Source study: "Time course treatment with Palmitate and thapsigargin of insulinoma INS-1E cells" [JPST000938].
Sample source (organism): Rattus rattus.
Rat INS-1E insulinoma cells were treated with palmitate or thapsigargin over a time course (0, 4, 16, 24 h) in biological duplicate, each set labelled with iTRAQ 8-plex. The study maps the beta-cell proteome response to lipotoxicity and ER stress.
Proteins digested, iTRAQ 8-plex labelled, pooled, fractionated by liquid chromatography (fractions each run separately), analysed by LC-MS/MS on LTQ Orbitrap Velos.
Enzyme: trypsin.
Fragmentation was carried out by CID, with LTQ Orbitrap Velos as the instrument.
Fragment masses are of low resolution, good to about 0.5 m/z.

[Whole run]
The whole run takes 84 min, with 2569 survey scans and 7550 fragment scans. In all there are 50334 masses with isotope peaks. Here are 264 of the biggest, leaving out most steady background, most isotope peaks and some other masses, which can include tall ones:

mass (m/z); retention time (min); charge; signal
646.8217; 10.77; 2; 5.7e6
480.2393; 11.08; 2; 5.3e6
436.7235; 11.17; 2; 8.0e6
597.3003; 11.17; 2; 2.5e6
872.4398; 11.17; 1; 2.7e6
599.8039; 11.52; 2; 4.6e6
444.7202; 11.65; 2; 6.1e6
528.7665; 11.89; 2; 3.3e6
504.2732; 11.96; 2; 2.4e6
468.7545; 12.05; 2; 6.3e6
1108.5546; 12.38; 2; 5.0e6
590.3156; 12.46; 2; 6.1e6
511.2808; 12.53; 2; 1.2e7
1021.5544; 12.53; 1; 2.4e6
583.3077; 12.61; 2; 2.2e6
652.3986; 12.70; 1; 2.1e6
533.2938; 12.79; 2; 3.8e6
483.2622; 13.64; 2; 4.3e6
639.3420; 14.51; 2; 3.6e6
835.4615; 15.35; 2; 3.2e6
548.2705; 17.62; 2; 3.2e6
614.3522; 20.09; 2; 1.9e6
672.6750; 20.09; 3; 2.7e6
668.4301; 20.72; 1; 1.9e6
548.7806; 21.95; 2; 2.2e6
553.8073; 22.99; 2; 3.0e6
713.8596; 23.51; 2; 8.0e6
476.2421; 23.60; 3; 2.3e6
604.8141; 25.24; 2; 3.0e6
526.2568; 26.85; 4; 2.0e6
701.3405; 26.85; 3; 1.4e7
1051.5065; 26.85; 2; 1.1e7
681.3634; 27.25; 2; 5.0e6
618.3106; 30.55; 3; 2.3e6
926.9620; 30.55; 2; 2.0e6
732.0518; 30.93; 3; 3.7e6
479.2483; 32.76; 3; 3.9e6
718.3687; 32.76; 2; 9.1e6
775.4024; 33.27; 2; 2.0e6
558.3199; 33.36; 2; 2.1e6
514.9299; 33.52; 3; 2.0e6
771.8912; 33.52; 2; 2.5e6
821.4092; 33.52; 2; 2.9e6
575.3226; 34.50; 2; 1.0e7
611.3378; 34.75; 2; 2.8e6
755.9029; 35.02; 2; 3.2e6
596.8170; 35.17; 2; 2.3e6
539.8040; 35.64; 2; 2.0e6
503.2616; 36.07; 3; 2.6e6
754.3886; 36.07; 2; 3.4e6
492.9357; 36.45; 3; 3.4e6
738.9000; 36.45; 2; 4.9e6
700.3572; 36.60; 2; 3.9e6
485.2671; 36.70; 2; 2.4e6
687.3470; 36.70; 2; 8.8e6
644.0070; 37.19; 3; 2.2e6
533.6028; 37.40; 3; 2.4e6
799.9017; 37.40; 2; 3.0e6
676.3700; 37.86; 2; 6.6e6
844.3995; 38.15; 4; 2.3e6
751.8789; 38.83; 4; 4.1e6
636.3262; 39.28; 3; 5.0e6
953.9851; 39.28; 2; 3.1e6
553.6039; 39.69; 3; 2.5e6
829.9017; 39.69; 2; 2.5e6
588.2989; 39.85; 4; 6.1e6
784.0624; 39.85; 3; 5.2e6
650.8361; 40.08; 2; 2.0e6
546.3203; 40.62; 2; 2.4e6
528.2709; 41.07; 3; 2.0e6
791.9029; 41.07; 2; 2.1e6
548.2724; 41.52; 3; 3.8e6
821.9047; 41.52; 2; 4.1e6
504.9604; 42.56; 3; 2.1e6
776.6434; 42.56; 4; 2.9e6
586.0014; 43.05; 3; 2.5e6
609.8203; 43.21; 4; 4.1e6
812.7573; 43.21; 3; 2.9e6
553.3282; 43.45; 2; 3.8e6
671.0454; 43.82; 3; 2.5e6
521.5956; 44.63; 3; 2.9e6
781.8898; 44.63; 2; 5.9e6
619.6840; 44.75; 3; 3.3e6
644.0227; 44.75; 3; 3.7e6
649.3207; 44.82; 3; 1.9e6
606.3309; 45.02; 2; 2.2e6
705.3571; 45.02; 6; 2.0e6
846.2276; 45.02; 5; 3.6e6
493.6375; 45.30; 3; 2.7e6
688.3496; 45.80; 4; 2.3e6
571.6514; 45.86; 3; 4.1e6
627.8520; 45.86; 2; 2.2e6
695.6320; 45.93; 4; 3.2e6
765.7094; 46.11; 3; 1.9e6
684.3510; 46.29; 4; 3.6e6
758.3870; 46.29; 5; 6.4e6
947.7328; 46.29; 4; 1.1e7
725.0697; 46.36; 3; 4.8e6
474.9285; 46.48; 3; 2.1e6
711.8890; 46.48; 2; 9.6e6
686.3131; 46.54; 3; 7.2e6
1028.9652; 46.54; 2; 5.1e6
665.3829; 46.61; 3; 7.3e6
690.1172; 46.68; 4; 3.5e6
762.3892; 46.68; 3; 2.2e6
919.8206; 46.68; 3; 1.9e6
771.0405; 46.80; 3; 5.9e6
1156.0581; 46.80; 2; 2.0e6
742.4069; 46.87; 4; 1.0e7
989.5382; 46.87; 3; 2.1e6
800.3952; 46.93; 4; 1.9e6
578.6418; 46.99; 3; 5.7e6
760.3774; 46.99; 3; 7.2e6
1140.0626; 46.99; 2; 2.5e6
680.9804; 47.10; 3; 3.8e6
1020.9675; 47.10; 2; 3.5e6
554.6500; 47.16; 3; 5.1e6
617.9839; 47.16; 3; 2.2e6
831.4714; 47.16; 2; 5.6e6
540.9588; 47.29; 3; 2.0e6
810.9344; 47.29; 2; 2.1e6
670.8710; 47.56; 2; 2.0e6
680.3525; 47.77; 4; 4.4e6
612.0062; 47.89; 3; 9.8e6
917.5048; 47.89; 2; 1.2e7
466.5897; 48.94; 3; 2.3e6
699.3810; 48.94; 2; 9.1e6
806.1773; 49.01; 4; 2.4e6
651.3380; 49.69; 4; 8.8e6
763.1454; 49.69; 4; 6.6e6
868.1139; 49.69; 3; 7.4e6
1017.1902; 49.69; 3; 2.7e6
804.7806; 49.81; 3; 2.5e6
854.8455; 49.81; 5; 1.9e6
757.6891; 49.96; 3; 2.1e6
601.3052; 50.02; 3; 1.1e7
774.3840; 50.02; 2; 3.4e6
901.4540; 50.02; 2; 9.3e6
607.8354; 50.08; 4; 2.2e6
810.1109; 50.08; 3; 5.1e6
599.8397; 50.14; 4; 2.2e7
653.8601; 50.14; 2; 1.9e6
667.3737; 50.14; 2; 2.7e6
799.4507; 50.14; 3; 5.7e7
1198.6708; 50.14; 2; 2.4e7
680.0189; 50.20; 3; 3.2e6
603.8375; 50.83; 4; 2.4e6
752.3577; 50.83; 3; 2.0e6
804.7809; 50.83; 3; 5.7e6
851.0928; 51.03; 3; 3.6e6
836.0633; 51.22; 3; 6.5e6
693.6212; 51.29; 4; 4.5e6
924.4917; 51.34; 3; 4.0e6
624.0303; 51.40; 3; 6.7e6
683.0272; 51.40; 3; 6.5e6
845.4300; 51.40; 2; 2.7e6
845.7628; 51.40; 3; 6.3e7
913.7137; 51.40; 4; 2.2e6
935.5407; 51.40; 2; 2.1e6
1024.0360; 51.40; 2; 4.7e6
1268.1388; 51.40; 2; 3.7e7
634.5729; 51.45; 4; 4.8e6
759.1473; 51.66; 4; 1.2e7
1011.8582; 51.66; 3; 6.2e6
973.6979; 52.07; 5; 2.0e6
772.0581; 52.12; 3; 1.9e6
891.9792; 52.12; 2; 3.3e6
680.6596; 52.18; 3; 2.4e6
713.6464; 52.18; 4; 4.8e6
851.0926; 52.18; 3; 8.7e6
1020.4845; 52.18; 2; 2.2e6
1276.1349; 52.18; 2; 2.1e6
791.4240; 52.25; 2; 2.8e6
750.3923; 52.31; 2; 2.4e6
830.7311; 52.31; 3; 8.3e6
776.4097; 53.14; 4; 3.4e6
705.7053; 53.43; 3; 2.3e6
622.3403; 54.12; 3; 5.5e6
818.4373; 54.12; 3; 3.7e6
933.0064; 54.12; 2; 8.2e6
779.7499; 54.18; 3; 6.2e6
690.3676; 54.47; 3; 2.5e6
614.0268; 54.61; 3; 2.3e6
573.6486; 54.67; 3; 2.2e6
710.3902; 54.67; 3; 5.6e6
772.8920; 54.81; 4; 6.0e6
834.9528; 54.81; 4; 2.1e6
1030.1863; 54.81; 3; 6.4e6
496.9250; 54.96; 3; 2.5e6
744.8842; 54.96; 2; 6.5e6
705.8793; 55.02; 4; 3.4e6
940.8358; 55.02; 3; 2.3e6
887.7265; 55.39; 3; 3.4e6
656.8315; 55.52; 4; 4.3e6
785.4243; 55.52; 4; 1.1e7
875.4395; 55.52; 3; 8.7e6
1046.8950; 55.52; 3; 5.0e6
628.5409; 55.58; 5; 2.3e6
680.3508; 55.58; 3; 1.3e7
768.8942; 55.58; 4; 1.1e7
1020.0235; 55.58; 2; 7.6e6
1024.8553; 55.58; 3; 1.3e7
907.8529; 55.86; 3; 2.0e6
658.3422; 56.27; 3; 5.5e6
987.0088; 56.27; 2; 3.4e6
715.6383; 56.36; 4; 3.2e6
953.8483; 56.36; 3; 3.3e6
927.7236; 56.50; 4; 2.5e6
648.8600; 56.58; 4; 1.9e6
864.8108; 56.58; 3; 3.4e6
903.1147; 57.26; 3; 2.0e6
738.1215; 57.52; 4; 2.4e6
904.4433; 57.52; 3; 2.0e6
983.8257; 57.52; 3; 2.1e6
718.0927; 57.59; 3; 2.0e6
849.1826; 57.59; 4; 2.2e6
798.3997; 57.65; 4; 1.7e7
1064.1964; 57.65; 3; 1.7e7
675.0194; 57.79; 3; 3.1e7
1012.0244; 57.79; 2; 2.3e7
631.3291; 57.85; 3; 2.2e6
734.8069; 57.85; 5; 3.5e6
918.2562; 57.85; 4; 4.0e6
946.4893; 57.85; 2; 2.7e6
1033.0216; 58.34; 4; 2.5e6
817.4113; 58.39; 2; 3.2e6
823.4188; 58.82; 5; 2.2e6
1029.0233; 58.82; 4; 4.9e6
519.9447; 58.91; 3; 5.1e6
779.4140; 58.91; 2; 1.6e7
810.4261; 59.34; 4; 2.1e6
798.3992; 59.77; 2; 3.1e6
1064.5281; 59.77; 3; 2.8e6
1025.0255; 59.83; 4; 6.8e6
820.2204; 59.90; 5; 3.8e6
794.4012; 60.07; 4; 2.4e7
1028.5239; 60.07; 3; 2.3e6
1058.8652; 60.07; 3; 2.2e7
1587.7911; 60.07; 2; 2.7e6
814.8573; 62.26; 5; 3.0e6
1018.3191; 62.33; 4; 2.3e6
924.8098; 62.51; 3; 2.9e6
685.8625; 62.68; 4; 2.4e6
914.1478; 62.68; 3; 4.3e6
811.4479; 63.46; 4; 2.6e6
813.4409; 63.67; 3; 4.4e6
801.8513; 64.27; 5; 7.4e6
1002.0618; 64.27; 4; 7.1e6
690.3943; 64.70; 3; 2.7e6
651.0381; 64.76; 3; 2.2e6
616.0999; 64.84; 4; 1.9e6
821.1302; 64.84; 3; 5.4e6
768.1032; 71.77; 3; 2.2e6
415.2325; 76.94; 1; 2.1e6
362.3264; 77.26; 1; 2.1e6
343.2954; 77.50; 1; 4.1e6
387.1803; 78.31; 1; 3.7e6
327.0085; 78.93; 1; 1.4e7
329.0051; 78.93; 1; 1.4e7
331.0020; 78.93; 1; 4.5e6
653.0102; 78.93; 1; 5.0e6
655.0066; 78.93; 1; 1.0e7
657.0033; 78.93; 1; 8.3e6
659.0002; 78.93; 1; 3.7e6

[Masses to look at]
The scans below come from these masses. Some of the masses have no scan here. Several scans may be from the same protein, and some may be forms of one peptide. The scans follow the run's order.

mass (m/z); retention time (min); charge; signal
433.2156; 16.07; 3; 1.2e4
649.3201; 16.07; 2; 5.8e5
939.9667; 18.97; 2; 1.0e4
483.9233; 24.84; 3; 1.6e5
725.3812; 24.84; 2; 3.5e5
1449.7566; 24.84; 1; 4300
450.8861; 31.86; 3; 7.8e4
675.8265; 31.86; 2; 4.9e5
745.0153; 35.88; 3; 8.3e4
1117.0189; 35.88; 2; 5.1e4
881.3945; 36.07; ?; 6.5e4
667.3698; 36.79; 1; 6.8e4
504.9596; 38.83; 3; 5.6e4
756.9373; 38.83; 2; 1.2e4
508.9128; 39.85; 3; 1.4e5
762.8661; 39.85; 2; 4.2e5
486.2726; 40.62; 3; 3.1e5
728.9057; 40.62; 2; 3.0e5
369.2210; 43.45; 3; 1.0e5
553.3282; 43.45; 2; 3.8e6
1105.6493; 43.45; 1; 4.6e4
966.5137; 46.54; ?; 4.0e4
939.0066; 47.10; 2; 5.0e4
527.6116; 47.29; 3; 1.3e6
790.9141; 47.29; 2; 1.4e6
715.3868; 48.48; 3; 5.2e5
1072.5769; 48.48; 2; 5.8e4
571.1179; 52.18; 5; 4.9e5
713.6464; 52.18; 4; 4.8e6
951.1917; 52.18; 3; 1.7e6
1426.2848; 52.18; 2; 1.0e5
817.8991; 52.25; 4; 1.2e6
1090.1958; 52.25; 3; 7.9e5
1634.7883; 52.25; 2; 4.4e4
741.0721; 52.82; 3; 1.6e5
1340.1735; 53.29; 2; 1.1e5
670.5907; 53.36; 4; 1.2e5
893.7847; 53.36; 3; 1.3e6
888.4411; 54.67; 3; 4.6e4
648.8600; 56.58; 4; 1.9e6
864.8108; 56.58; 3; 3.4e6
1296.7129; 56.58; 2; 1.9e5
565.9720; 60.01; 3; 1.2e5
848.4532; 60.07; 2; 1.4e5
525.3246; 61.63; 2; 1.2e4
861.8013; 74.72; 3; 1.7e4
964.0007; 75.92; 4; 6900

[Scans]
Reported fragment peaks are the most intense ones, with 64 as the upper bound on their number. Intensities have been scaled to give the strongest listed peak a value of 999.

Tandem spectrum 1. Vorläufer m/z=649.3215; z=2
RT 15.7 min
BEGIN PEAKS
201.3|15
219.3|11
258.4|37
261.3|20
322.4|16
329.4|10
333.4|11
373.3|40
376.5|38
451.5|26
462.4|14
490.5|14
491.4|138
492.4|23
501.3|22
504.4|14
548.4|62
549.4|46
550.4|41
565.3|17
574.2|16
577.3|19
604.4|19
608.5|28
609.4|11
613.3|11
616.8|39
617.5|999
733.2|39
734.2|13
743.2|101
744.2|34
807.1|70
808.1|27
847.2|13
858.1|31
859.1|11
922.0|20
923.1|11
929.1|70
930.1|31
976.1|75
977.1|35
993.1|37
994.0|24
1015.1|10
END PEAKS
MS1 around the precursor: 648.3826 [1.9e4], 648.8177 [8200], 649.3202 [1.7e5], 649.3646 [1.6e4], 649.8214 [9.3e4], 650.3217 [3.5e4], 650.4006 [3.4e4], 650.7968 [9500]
Peak identities:
mz,ion
376.5,b1
491.4,b2
733.2,b4
492.4,b2 M+1
734.2,b4 M+1
Best candidate: [iTRAQ8plex]-ADLENEM[Oxidation]R - 0.99

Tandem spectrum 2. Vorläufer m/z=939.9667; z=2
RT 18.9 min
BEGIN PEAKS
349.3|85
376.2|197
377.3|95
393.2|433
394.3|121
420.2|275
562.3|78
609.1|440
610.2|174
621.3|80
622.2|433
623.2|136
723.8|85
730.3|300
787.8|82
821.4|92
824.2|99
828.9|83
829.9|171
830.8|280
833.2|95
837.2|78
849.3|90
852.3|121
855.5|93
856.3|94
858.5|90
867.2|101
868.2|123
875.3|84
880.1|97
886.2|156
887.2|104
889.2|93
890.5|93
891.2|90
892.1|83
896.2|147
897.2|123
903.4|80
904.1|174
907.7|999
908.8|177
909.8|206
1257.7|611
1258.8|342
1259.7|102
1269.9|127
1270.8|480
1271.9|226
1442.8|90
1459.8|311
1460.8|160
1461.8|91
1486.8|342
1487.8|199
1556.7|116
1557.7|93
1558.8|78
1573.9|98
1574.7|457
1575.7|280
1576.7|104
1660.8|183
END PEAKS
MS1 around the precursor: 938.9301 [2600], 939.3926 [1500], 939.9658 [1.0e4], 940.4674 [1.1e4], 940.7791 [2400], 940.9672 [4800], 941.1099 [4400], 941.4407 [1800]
Peak identities:
mz,ion
393.2,y2
609.1,y4
1257.7,y7
1459.8,y9
730.3,y9++
420.2,b1
622.2,b3
1270.8,b6
1486.8,b8
376.2,y2-NH3
1442.8,y9-NH3
394.3,y2 M+1
610.2,y4 M+1
623.2,b3 M+1
1258.8,y7 M+1
1271.9,b6 M+1
1460.8,y9 M+1
1487.8,b8 M+1
Best candidate: [iTRAQ8plex]-DSDK[iTRAQ8plex]TDTDW[Dioxidation]R - 0.85; else another sequence or form - 0.15

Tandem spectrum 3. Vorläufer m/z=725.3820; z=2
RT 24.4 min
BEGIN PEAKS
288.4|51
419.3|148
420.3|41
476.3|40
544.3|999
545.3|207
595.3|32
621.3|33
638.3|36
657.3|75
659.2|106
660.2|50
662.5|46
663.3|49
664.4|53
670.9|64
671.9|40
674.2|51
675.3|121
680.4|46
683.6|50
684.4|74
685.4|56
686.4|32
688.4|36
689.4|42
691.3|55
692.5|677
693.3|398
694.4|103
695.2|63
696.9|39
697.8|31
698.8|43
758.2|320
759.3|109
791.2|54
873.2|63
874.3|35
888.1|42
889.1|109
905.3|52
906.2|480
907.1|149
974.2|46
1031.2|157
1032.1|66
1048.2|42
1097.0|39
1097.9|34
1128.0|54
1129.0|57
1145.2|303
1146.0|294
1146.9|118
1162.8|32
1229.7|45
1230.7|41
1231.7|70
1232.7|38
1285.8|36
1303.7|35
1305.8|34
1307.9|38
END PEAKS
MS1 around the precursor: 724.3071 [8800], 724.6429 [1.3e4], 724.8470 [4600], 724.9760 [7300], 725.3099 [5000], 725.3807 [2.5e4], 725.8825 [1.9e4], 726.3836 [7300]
Peak identities:
mz,ion
544.3,y5
659.2,y6
758.2,y7
873.2,y8
1031.2,y10
419.3,b1
476.3,b2
692.5,b4
791.2,b5
906.2,b6
674.2,b4-H2O
675.3,b4-NH3
889.1,b6-NH3
664.4,a4
420.3,b1 M+1
545.3,y5 M+1
660.2,y6 M+1
693.3,b4 M+1
759.3,y7 M+1
874.3,y8 M+1
907.1,b6 M+1
1032.1,y10 M+1
Best candidate: [iTRAQ8plex]-NGTDVDAANLR - 0.99

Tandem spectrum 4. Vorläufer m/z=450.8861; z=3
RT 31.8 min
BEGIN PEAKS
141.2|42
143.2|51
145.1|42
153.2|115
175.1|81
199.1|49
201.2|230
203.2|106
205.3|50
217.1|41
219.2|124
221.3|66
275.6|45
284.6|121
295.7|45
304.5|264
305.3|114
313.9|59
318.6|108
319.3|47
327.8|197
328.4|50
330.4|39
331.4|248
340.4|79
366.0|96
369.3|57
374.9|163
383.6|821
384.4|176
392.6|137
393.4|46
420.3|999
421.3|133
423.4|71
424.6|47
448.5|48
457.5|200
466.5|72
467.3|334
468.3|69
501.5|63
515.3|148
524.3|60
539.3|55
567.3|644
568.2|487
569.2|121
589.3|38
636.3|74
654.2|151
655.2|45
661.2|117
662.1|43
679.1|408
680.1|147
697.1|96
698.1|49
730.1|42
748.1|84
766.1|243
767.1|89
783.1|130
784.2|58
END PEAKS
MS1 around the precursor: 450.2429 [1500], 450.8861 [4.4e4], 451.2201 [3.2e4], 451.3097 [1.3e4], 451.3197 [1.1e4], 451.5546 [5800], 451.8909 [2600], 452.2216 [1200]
Peak identities:
mz,ion
175.1,y1
467.3,y3
284.6,y4++
420.3,b1
567.3,b2
654.2,b3
524.3,b6++
636.3,b3-H2O
515.3,b6-H2O++
539.3,a2
383.6,b4-H2O++ or y6-H2O++
392.6,y6++ or b4++
421.3,b1 M+1
468.3,y3 M+1
655.2,b3 M+1
Best candidate: [iTRAQ8plex]-DFSETYER - 0.99

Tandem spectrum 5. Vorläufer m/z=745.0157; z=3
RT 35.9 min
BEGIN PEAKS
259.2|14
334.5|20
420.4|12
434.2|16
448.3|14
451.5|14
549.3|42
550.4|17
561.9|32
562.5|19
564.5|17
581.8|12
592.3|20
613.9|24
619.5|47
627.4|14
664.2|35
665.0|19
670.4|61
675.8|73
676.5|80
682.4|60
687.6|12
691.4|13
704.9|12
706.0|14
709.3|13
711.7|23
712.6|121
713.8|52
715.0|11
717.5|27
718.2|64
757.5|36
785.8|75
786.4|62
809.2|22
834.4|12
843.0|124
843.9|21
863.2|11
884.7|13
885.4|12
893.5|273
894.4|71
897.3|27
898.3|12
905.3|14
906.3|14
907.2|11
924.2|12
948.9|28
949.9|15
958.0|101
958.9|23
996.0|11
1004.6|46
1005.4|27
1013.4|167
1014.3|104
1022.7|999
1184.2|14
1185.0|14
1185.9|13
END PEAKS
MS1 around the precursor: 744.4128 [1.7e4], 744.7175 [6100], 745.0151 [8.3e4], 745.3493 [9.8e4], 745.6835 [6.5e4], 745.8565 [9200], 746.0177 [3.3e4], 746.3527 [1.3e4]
Peak identities:
mz,ion
334.5,y6++
561.9,y11++
619.5,y12++
757.5,y14++
785.8,y15++
843.0,y16++
893.5,y17++
958.0,y18++
1022.7,y19++
549.3,b4
1013.4,y19-H2O++
550.4,b4 M+1
Best candidate: [Acetyl]-M[Oxidation]EETNGYLDGAQAQPAARPR - 0.99

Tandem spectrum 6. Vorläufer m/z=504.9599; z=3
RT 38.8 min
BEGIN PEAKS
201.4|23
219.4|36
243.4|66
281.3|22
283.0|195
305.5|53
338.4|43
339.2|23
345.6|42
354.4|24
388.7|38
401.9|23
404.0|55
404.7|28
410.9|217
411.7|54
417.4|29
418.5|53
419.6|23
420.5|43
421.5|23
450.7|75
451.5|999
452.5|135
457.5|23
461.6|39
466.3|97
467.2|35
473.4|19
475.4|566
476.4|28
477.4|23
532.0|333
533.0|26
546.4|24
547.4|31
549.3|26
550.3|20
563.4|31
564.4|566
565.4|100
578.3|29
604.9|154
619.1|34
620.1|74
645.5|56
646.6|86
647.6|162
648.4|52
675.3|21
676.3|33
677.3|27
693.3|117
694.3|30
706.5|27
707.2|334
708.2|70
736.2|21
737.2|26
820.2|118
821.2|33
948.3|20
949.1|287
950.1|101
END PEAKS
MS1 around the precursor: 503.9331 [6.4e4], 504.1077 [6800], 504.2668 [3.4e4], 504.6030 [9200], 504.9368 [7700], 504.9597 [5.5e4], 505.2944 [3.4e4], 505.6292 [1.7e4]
Peak identities:
mz,ion
451.5,y1
564.4,y2
283.0,y2++
693.3,y3
578.3,b3
707.2,b4
820.2,b5
410.9,b5++
949.1,b6
475.4,b6++
532.0,b7++
675.3,y3-H2O
466.3,b6-H2O++
452.5,y1 M+1
565.4,y2 M+1
694.3,y3 M+1
708.2,b4 M+1
821.2,b5 M+1
950.1,b6 M+1
Best candidate: [iTRAQ8plex]-DGTELELK[iTRAQ8plex] - 0.99

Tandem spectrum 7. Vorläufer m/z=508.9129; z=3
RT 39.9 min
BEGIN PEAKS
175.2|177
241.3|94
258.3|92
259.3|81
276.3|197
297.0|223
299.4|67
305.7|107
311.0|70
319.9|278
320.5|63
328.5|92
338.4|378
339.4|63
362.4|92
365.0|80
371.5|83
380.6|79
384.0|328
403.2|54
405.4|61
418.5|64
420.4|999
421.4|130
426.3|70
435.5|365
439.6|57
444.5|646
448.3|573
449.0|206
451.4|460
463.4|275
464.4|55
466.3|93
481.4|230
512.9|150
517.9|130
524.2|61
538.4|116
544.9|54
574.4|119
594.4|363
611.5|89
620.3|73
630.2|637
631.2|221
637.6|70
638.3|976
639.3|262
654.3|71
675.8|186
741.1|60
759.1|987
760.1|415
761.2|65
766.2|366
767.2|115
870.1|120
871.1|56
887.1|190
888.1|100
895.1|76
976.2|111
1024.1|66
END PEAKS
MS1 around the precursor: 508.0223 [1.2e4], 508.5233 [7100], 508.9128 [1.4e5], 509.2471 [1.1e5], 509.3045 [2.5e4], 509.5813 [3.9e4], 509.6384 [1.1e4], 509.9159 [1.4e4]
Peak identities:
mz,ion
175.2,y1
338.4,y2
630.2,y4
759.1,y5
444.5,y6++
517.9,y7++
420.4,b1
638.3,b3
766.2,b4
384.0,b4++
448.3,b5++
512.9,b6++
594.4,b7++
675.8,b8++
620.3,b3-H2O
421.4,b1 M+1
631.2,y4 M+1
639.3,b3 M+1
760.1,y5 M+1
767.2,b4 M+1
Best candidate: [iTRAQ8plex]-DAFQEEYYR - 0.99

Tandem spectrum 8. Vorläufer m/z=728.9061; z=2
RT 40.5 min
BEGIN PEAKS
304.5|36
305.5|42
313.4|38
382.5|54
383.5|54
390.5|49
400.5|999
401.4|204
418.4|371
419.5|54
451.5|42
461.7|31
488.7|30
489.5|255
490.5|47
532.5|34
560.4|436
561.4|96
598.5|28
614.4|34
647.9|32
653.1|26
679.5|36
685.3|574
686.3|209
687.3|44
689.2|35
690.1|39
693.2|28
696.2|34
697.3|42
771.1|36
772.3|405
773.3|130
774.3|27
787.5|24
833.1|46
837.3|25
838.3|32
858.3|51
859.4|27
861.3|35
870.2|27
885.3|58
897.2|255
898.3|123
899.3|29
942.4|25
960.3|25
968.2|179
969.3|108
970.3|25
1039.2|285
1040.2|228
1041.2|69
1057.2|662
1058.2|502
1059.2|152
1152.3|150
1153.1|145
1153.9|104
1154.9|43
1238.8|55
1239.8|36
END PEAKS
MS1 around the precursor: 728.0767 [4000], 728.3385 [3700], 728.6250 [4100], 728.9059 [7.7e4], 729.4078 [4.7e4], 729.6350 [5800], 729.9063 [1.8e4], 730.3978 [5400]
Peak identities:
mz,ion
685.3,y6
897.2,y8
968.2,y9
1039.2,y10
418.4,b1
489.5,b2
560.4,b3
772.3,b5
942.4,b7
400.5,y7++ or y3
419.5,b1 M+1
490.5,b2 M+1
561.4,b3 M+1
686.3,y6 M+1
773.3,b5 M+1
898.3,y8 M+1
969.3,y9 M+1
1040.2,y10 M+1
Best candidate: [iTRAQ8plex]-LAAPDLGDPQR - 0.99

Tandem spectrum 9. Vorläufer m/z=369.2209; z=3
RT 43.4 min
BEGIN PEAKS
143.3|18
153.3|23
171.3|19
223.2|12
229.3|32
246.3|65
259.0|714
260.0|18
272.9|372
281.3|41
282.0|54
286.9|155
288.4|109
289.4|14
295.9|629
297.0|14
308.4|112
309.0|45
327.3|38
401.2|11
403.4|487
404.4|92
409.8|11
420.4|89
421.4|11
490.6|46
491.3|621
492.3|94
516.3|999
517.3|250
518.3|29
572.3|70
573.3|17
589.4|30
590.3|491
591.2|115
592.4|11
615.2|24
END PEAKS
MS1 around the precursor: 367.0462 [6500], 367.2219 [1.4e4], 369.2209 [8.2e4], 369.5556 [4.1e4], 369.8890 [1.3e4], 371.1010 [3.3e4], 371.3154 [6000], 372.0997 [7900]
Peak identities:
mz,ion
288.4,y2
403.4,y3
516.3,y4
259.0,y4++
308.4,y5++
420.4,b1
491.3,b2
590.3,b3
295.9,b3++
404.4,y3 M+1
421.4,b1 M+1
492.3,b2 M+1
517.3,y4 M+1
591.2,b3 M+1
Best candidate: [iTRAQ8plex]-DAVLDLR - 0.98

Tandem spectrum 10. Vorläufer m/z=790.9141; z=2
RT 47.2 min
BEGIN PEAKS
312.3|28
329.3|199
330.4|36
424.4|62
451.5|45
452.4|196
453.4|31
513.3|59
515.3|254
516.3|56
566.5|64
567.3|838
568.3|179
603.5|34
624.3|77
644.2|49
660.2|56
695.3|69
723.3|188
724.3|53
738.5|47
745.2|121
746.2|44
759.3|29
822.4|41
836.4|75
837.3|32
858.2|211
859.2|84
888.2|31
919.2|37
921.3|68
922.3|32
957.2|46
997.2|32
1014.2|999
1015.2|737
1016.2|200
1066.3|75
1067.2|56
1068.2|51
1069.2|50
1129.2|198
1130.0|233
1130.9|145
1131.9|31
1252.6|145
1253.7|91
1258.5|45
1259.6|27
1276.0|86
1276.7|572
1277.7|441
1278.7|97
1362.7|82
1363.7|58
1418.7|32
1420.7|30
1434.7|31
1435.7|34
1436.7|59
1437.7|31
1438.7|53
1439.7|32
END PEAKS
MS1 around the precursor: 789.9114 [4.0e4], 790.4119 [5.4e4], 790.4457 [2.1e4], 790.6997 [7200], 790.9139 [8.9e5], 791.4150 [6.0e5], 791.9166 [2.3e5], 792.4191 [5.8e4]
Peak identities:
mz,ion
329.3,y3
515.3,y5
644.2,y6
745.2,y7
858.2,y8
1014.2,y10
1129.2,y11
452.4,b1
567.3,b2
624.3,b3
723.3,b4
836.4,b5
1066.3,b7
1252.6,b9
695.3,a4
453.4,b1 M+1
516.3,y5 M+1
568.3,b2 M+1
724.3,b4 M+1
746.2,y7 M+1
837.3,b5 M+1
859.2,y8 M+1
1015.2,y10 M+1
1067.2,b7 M+1
1253.7,b9 M+1
Best candidate: [iTRAQ8plex]-FDGVLTEGEGPR - 0.99

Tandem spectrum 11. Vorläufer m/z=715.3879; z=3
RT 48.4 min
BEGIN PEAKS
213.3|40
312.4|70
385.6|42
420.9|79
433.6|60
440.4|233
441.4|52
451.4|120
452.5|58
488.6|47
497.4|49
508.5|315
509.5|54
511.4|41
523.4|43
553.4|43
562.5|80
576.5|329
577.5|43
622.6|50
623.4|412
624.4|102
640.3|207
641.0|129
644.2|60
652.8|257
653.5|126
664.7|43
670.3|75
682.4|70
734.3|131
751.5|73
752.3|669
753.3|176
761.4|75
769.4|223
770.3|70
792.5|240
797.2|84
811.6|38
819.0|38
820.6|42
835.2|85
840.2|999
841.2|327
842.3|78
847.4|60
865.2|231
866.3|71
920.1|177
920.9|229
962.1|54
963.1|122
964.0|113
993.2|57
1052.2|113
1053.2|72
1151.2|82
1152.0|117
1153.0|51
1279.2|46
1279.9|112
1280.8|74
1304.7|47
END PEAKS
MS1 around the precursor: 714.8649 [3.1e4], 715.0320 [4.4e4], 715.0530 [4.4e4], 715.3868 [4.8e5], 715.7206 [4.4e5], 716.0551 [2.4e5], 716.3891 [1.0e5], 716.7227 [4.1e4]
Peak identities:
mz,ion
451.4,y1
508.5,y2
623.4,y3
312.4,y3++
752.3,y4
865.2,y5
497.4,y6++
1304.7,y9
652.8,y9++
811.6,y12++
523.4,b2
670.3,b3
769.4,b4
840.2,b5
576.5,b8++
1279.9,b9
640.3,b9++
761.4,b11++
819.0,b12++
734.3,y4-H2O
751.5,b4-H2O
509.5,y2 M+1
624.4,y3 M+1
753.3,y4 M+1
770.3,b4 M+1
841.2,b5 M+1
866.3,y5 M+1
1280.8,b9 M+1
Best candidate: [iTRAQ8plex]-FAM[Oxidation]VAPDVQIEDGK[iTRAQ8plex] - 0.99

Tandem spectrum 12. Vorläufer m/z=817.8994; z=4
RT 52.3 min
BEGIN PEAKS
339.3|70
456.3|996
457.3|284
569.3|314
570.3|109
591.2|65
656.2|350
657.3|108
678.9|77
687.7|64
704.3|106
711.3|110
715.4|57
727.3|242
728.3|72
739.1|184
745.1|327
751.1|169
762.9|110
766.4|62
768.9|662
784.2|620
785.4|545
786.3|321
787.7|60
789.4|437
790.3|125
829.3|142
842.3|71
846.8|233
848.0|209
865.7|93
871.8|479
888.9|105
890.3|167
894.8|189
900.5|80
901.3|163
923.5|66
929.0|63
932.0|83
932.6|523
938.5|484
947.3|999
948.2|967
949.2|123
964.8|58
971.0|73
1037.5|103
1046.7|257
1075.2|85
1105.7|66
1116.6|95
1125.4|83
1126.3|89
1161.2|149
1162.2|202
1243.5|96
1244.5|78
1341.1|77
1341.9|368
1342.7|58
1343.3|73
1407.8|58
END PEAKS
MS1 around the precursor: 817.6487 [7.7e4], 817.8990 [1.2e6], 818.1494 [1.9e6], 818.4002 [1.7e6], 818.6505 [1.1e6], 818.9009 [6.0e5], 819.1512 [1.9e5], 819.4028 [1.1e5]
Peak identities:
mz,ion
456.3,y4
569.3,y5
656.2,y6
727.3,y7
784.2,y8
947.3,y9
687.7,y14++
745.1,y15++
704.3,b9++
890.3,b13++
1046.7,b16++
1075.2,b17++
1126.3,b18++
1243.5,b20++
766.4,y8-H2O
678.9,y14-H2O++
789.4,b11++ or y16++
846.8,b12++ or y17++
457.3,y4 M+1
570.3,y5 M+1
657.3,y6 M+1
728.3,y7 M+1
Best candidate: [iTRAQ8plex]-ETEAHVC[Carbamidomethyl]FEGLDSDPTGTAYGASIPLAR - 0.99

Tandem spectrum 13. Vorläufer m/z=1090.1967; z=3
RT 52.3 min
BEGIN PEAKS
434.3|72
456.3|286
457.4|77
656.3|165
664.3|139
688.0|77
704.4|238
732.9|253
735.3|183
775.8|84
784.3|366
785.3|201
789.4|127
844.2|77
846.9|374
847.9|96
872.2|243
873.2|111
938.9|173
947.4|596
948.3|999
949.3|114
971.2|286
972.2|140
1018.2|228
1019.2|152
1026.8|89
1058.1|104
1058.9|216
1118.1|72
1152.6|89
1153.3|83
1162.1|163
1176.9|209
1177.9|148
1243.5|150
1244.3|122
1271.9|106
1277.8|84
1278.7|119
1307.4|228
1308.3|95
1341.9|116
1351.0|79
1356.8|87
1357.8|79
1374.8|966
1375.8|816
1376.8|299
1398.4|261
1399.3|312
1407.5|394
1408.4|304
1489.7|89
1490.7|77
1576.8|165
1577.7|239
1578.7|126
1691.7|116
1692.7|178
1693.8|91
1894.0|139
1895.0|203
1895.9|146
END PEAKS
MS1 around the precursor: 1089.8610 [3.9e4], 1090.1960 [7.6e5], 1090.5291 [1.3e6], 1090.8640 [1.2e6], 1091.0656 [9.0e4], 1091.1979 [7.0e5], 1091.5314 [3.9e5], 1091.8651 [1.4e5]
Same neutral mass as scan 12, in a different charge state and at about the same time. Shared peaks include scan 12's b9++, b20++, y4, y6, y8, y9 and y14++.
Peak identities:
mz,ion
456.3,y4
656.3,y6
784.3,y8
947.4,y9
1277.8,y13
1374.8,y14
688.0,y14++
1489.7,y15
1576.8,y16
1691.7,y17
434.3,b1
664.3,b3
735.3,b4
872.2,b5
1278.7,b8
704.4,b9++
732.9,b10++
1577.7,b11
1692.7,b12
948.3,b14++
1243.5,b20++
1271.9,b21++
1307.4,b22++
1351.0,b23++
938.9,b14-H2O++
1152.6,b19-H2O++
844.2,a5
789.4,b11++ or y16++
1407.5,b9 or b24++
457.4,y4 M+1
785.3,y8 M+1
873.2,b5 M+1
1375.8,y14 M+1
1490.7,y15 M+1
1578.7,b11 M+1
1693.8,b12 M+1
Best candidate: [iTRAQ8plex]-ETEAHVC[Carbamidomethyl]FEGLDSDPTGTAYGASIPLAR - 0.99

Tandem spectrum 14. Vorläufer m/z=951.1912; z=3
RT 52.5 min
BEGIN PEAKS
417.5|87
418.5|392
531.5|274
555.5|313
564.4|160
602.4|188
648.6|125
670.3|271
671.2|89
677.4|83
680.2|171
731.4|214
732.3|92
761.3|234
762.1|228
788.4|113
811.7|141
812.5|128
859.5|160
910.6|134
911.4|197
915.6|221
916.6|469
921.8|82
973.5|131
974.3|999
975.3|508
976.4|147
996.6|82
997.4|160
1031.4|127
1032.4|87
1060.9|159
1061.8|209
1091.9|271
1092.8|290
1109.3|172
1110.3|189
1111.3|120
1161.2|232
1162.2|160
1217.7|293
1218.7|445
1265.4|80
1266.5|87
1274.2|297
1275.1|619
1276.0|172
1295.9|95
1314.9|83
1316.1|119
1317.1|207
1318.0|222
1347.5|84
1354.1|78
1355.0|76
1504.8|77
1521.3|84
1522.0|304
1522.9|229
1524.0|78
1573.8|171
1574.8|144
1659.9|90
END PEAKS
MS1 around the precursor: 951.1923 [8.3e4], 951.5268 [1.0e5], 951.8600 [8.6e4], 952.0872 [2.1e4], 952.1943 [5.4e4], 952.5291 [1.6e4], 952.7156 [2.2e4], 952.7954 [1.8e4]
Peak identities:
mz,ion
417.5,y3
564.4,y4
677.4,y5
555.5,y6++
1295.9,y8
648.6,y8++
1522.0,y10
911.4,y13++
997.4,y15++
1161.2,y19++
1217.7,y20++
418.5,b1
531.5,b2
602.4,b3
731.4,b4
788.4,b5
859.5,b6
974.3,b7
1218.7,b18++
1275.1,b19++
1092.8,y6-NH3
1504.8,y10-NH3
732.3,b4 M+1
975.3,b7 M+1
1522.9,y10 M+1
Best candidate: [iTRAQ8plex]-IIAEGAN[Deamidated]GPTTPEADK[iTRAQ8plex]IFLER - 0.85; else another sequence or form - 0.15

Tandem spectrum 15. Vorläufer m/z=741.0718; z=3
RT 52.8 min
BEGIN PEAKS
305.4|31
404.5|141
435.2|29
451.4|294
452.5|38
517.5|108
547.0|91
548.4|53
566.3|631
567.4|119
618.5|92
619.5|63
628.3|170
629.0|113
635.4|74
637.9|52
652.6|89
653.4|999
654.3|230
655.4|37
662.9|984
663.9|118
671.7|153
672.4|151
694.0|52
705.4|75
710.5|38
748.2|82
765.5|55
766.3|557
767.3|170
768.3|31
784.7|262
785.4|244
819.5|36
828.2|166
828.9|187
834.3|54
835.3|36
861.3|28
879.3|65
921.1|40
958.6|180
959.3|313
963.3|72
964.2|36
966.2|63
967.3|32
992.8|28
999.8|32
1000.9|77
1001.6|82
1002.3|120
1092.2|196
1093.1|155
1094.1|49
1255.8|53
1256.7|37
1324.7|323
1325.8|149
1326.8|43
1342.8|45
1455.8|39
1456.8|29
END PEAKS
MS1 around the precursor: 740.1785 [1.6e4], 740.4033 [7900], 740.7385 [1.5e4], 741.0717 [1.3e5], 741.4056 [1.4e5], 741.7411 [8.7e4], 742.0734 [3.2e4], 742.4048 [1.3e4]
Peak identities:
mz,ion
451.4,y1
566.3,y2
653.4,y3
766.3,y4
404.5,b1
517.5,b2
618.5,b3
705.4,b4
547.0,b7++
1255.8,b8
628.3,b8++
1342.8,b9
671.7,b9++
1455.8,b10
784.7,b11++
828.9,b12++
548.4,y2-H2O
635.4,y3-H2O
1324.7,b9-H2O
662.9,b9-H2O++
819.5,b12-H2O++
452.5,y1 M+1
567.4,y2 M+1
654.3,y3 M+1
767.3,y4 M+1
1256.7,b8 M+1
1325.8,b9-H2O M+1
1456.8,b10 M+1
Best candidate: [iTRAQ8plex]-VLTSEEEYSLLSDK[iTRAQ8plex] - 0.99

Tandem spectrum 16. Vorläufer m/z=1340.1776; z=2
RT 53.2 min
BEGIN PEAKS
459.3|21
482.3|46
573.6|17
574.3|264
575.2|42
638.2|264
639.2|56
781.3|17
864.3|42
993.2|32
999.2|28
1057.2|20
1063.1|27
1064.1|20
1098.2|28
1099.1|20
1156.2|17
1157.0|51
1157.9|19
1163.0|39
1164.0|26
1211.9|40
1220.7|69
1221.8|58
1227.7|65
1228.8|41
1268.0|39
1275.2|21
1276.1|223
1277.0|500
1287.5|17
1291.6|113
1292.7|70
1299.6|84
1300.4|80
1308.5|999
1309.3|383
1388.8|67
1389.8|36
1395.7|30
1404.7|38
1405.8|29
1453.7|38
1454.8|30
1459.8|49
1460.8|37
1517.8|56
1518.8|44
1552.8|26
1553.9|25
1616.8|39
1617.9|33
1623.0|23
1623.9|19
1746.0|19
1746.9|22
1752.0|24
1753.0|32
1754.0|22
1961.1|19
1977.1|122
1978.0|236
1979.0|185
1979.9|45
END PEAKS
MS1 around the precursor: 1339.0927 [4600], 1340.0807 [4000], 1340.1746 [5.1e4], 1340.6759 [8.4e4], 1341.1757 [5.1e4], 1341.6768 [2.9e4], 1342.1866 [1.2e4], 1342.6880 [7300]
Peak identities:
mz,ion
482.3,y4
1220.7,y10
1291.6,y11
1404.7,y12
1517.8,y13
1616.8,y14
1746.0,y15
638.2,b3
1388.8,b10
1459.8,b11
1623.0,b12
1752.0,b13
639.2,b3 M+1
1221.8,y10 M+1
1292.7,y11 M+1
1389.8,b10 M+1
1405.8,y12 M+1
1460.8,b11 M+1
1518.8,y13 M+1
1617.9,y14 M+1
1623.9,b12 M+1
1746.9,y15 M+1
1753.0,b13 M+1
Best candidate: [iTRAQ8plex]-AM[Oxidation]DPQAEVLLAYEM[Oxidation]NGQPLPR - 0.90

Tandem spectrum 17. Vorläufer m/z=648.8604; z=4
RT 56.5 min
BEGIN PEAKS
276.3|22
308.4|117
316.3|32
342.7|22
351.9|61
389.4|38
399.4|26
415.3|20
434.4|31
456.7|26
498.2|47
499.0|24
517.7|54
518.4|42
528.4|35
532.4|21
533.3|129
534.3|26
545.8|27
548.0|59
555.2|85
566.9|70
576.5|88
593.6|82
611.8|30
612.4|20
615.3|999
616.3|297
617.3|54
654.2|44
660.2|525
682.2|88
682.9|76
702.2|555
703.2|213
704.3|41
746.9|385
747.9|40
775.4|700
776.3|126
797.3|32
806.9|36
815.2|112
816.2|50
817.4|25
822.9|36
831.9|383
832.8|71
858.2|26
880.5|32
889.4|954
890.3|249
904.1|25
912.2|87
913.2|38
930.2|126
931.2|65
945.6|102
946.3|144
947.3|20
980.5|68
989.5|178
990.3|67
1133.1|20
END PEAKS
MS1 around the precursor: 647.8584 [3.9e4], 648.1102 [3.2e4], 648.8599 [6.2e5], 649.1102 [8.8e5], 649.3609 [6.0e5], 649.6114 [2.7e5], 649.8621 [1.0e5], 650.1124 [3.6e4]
Peak identities:
mz,ion
615.3,y5
308.4,y5++
702.2,y6
815.2,y7
930.2,y8
533.3,b2
576.5,b8++
682.2,b10++
746.9,b11++
775.4,b12++
831.9,b13++
889.4,b14++
946.3,b15++
989.5,b16++
797.3,y7-H2O
534.3,b2 M+1
616.3,y5 M+1
703.2,y6 M+1
816.2,y7 M+1
931.2,y8 M+1
Best candidate: [iTRAQ8plex]-EVLPDHVGVLEGIDLSPEITR - 0.99

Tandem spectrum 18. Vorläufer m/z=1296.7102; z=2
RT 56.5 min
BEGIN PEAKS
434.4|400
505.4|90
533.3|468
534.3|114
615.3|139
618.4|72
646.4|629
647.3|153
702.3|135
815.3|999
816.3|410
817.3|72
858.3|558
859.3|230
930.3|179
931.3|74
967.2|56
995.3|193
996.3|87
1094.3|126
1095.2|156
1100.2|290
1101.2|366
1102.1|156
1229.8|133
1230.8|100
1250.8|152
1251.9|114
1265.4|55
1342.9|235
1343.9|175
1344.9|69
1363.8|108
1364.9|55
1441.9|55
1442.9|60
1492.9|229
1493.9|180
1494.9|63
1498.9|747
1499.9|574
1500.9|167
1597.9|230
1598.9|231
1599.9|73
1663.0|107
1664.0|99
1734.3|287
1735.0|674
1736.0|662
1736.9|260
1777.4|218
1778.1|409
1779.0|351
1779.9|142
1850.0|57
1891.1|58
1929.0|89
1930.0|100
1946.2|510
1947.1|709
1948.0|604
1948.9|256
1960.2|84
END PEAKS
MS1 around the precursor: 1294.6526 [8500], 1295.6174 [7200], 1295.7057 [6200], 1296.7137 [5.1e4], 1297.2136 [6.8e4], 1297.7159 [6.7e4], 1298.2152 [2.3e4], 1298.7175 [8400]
Same neutral mass as scan 17, in a different charge state and at about the same time. Shared peaks include scan 17's b2, y5, y6, y7 and y8.
Peak identities:
mz,ion
615.3,y5
702.3,y6
815.3,y7
930.3,y8
1229.8,y11
1342.9,y12
1441.9,y13
1498.9,y14
1597.9,y15
1735.0,y16
1850.0,y17
1947.1,y18
434.4,b1
533.3,b2
646.4,b3
858.3,b5
995.3,b6
1250.8,b9
1363.8,b10
1492.9,b11
1663.0,b13
1778.1,b14
1891.1,b15
1929.0,y18-H2O
1960.2,b16-H2O
505.4,a2
618.4,a3
534.3,b2 M+1
647.3,b3 M+1
816.3,y7 M+1
859.3,b5 M+1
931.3,y8 M+1
996.3,b6 M+1
1230.8,y11 M+1
1251.9,b9 M+1
1343.9,y12 M+1
1364.9,b10 M+1
1442.9,y13 M+1
1493.9,b11 M+1
1499.9,y14 M+1
1598.9,y15 M+1
1664.0,b13 M+1
1736.0,y16 M+1
1779.0,b14 M+1
1930.0,y18-H2O M+1
1948.0,y18 M+1
Best candidate: [iTRAQ8plex]-EVLPDHVGVLEGIDLSPEITR - 0.99

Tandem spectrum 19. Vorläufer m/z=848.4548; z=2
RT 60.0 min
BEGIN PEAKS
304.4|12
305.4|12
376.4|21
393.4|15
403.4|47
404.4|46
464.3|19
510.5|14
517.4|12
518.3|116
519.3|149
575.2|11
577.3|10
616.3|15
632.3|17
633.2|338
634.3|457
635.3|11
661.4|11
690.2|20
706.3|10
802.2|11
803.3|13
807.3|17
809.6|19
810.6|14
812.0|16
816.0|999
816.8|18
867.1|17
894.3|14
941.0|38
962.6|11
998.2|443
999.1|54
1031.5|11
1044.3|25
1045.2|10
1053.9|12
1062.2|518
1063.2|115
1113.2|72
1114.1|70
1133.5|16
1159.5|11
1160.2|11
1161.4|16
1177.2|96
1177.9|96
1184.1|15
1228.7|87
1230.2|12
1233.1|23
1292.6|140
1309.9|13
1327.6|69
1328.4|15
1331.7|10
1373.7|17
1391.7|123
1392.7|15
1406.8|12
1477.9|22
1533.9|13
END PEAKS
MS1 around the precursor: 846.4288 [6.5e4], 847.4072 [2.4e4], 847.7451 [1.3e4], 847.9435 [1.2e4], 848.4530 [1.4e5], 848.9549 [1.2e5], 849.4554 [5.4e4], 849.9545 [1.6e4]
Peak identities:
mz,ion
690.2,y6
1062.2,y10
1177.9,y11
1292.6,y12
519.3,b2
634.3,b3
376.4,a1
635.3,b3 M+1
1063.2,y10 M+1
Best candidate: [iTRAQ8plex]-VDDPAGM[Oxidation]LLAAFR - 0.99

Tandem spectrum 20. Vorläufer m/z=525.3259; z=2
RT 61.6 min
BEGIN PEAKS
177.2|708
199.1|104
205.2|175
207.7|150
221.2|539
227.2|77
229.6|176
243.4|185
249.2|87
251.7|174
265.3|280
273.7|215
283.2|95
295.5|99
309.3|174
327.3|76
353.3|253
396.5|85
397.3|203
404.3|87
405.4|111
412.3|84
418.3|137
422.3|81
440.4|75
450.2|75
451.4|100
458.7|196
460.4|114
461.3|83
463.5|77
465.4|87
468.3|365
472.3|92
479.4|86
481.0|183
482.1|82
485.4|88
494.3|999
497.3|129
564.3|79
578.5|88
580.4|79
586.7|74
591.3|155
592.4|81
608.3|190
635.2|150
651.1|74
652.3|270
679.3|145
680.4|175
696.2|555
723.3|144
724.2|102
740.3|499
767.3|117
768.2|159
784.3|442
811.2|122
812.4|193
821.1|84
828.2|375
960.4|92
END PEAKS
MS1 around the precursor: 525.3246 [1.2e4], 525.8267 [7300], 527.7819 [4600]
Peak identities: -
Best candidate: none found

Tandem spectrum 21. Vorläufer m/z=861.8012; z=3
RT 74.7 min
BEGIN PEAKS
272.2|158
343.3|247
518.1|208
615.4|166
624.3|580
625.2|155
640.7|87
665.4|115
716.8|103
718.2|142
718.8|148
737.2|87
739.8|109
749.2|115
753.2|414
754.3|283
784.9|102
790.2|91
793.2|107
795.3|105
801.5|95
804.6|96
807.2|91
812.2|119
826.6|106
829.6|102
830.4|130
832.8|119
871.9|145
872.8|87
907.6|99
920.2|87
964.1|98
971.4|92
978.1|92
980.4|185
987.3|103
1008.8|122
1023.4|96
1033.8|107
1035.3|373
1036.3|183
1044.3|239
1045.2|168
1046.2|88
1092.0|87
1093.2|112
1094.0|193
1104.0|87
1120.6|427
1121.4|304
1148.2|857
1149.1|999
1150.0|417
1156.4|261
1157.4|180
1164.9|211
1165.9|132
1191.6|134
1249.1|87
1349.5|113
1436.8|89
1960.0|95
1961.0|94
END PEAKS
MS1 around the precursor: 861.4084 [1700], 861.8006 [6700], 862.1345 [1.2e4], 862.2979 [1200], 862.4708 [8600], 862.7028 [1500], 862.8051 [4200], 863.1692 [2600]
Peak identities:
mz,ion
272.2,y2
343.3,y3
753.2,y7
987.3,y9
1191.6,y11
718.8,y13++
737.2,b4
1035.3,b7
1156.4,b19++
801.5,y15-H2O++
624.3,y6 or b3
971.4,b15-H2O++ or y18-H2O++
980.4,b15++ or y18++
1120.6,a8 or b18++
1960.0,b15 or y18
1036.3,b7 M+1
Best candidate: [iTRAQ8plex]-N[Deamidated]GFLNLALPFFGFSEPLAAPR - 0.60; else [iTRAQ8plex]-NGFLN[Deamidated]LALPFFGFSEPLAAPR - 0.25; else another sequence or form - 0.15
The peaks do not settle the modification site.

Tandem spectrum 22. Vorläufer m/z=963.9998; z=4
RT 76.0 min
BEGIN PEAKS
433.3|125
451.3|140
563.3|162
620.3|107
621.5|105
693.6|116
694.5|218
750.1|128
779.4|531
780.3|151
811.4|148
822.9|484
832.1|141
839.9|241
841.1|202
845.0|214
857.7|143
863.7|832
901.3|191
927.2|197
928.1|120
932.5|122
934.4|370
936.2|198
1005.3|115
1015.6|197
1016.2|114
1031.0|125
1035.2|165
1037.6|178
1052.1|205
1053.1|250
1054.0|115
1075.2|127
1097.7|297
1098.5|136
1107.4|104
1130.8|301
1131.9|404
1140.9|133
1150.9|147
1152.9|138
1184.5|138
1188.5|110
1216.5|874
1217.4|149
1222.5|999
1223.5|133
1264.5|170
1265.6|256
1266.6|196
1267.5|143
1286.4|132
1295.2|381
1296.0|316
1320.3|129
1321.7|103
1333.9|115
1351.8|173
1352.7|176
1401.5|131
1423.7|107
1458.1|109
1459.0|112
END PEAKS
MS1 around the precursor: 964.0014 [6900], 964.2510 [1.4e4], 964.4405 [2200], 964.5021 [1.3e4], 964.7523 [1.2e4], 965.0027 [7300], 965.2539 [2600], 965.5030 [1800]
Peak identities:
mz,ion
451.3,y1
694.5,y7++
779.4,y9++
822.9,y10++
936.2,y12++
1016.2,y13++
1130.8,y15++
1216.5,y17++
811.4,y17+++
845.0,y18+++
1295.2,y19++
863.7,y19+++
1351.8,y20++
1401.5,y21++
1458.1,y22++
1264.5,b10
1321.7,b11
433.3,b3 or y1-H2O
Best candidate: [Acetyl]-M[Oxidation]NEEYDVIVLGTGLTEC[Carbamidomethyl]ILSGIM[Oxidation]SVNGK[iTRAQ8plex]K[iTRAQ8plex] - 0.99

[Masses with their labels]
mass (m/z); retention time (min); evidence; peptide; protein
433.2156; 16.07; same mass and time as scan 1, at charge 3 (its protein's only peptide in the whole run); [iTRAQ8plex]-ADLENEM[Oxidation]R; Gtpbp4 (rests on one peptide)
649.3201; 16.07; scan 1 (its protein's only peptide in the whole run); [iTRAQ8plex]-ADLENEM[Oxidation]R; Gtpbp4 (rests on one peptide)
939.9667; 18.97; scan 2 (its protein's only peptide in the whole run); [iTRAQ8plex]-DSDK[iTRAQ8plex]TDTDW[Dioxidation]R; Eif4b (rests on one peptide)
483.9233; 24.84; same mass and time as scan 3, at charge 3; [iTRAQ8plex]-NGTDVDAANLR; Casp3
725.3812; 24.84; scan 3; [iTRAQ8plex]-NGTDVDAANLR; Casp3
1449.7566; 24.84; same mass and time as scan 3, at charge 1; [iTRAQ8plex]-NGTDVDAANLR; Casp3
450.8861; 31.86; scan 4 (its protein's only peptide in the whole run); [iTRAQ8plex]-DFSETYER; Hexim1 (rests on one peptide)
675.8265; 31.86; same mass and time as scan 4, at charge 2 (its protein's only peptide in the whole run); [iTRAQ8plex]-DFSETYER; Hexim1 (rests on one peptide)
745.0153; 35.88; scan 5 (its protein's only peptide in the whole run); [Acetyl]-M[Oxidation]EETNGYLDGAQAQPAARPR; Slc1a4 (rests on one peptide)
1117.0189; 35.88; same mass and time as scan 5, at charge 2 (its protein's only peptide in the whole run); [Acetyl]-M[Oxidation]EETNGYLDGAQAQPAARPR; Slc1a4 (rests on one peptide)
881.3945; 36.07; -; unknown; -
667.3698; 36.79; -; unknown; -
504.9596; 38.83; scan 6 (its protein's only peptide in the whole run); [iTRAQ8plex]-DGTELELK[iTRAQ8plex]; Lbr (rests on one peptide)
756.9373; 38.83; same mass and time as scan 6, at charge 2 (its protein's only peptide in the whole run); [iTRAQ8plex]-DGTELELK[iTRAQ8plex]; Lbr (rests on one peptide)
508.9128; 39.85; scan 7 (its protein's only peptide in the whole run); [iTRAQ8plex]-DAFQEEYYR; Agpat4 (rests on one peptide)
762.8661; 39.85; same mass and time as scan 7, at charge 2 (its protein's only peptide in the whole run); [iTRAQ8plex]-DAFQEEYYR; Agpat4 (rests on one peptide)
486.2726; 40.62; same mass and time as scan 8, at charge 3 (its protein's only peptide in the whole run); [iTRAQ8plex]-LAAPDLGDPQR; Praf2 (rests on one peptide)
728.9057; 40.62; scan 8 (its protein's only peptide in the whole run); [iTRAQ8plex]-LAAPDLGDPQR; Praf2 (rests on one peptide)
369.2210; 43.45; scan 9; [iTRAQ8plex]-DAVLDLR; Tapbp
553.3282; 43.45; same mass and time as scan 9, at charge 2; [iTRAQ8plex]-DAVLDLR; Tapbp
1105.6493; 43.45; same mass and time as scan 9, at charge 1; [iTRAQ8plex]-DAVLDLR; Tapbp
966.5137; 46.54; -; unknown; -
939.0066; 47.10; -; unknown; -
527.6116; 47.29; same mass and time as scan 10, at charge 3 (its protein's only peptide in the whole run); [iTRAQ8plex]-FDGVLTEGEGPR; Ero1a (rests on one peptide)
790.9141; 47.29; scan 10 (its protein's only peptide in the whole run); [iTRAQ8plex]-FDGVLTEGEGPR; Ero1a (rests on one peptide)
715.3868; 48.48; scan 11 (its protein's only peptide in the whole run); [iTRAQ8plex]-FAM[Oxidation]VAPDVQIEDGK[iTRAQ8plex]; Uba2 (rests on one peptide)
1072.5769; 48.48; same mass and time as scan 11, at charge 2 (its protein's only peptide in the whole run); [iTRAQ8plex]-FAM[Oxidation]VAPDVQIEDGK[iTRAQ8plex]; Uba2 (rests on one peptide)
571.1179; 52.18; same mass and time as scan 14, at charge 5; [iTRAQ8plex]-IIAEGAN[Deamidated]GPTTPEADK[iTRAQ8plex]IFLER; Glud1
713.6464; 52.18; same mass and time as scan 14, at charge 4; [iTRAQ8plex]-IIAEGAN[Deamidated]GPTTPEADK[iTRAQ8plex]IFLER; Glud1
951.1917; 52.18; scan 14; [iTRAQ8plex]-IIAEGAN[Deamidated]GPTTPEADK[iTRAQ8plex]IFLER; Glud1
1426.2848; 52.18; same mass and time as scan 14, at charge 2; [iTRAQ8plex]-IIAEGAN[Deamidated]GPTTPEADK[iTRAQ8plex]IFLER; Glud1
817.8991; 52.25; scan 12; [iTRAQ8plex]-ETEAHVC[Carbamidomethyl]FEGLDSDPTGTAYGASIPLAR; Suox
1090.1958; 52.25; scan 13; [iTRAQ8plex]-ETEAHVC[Carbamidomethyl]FEGLDSDPTGTAYGASIPLAR; Suox
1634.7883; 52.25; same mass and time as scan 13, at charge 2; [iTRAQ8plex]-ETEAHVC[Carbamidomethyl]FEGLDSDPTGTAYGASIPLAR; Suox
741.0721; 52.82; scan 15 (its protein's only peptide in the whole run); [iTRAQ8plex]-VLTSEEEYSLLSDK[iTRAQ8plex]; Niban1 (rests on one peptide)
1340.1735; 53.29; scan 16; [iTRAQ8plex]-AM[Oxidation]DPQAEVLLAYEM[Oxidation]NGQPLPR; Suox
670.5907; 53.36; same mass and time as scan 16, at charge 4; [iTRAQ8plex]-AM[Oxidation]DPQAEVLLAYEM[Oxidation]NGQPLPR; Suox
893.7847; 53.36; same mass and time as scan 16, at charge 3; [iTRAQ8plex]-AM[Oxidation]DPQAEVLLAYEM[Oxidation]NGQPLPR; Suox
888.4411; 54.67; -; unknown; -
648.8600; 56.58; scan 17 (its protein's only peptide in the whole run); [iTRAQ8plex]-EVLPDHVGVLEGIDLSPEITR; Epm2aip1 (rests on one peptide)
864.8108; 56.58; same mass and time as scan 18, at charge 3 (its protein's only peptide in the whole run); [iTRAQ8plex]-EVLPDHVGVLEGIDLSPEITR; Epm2aip1 (rests on one peptide)
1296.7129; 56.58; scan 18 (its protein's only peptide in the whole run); [iTRAQ8plex]-EVLPDHVGVLEGIDLSPEITR; Epm2aip1 (rests on one peptide)
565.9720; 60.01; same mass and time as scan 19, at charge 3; [iTRAQ8plex]-VDDPAGM[Oxidation]LLAAFR; Tapbp
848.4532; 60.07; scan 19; [iTRAQ8plex]-VDDPAGM[Oxidation]LLAAFR; Tapbp
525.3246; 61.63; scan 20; unknown; -
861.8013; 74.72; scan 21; [iTRAQ8plex]-N[Deamidated]GFLNLALPFFGFSEPLAAPR (site uncertain); Uba1
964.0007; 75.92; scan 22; [Acetyl]-M[Oxidation]NEEYDVIVLGTGLTEC[Carbamidomethyl]ILSGIM[Oxidation]SVNGK[iTRAQ8plex]K[iTRAQ8plex]; Gdi2

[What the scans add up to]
- Scans 9 and 19: 2 peptides of TAP binding protein (Tapbp, A0ABK0LGP5, Rattus norvegicus). These scans cover residues 120-132 and 227-233 of its 515 residues.
- Scans 12, 13 and 16: 2 peptides of Sulfite oxidase, mitochondrial (Suox, Q07116, Rattus norvegicus). These scans cover residues 312-360 of its 546 residues.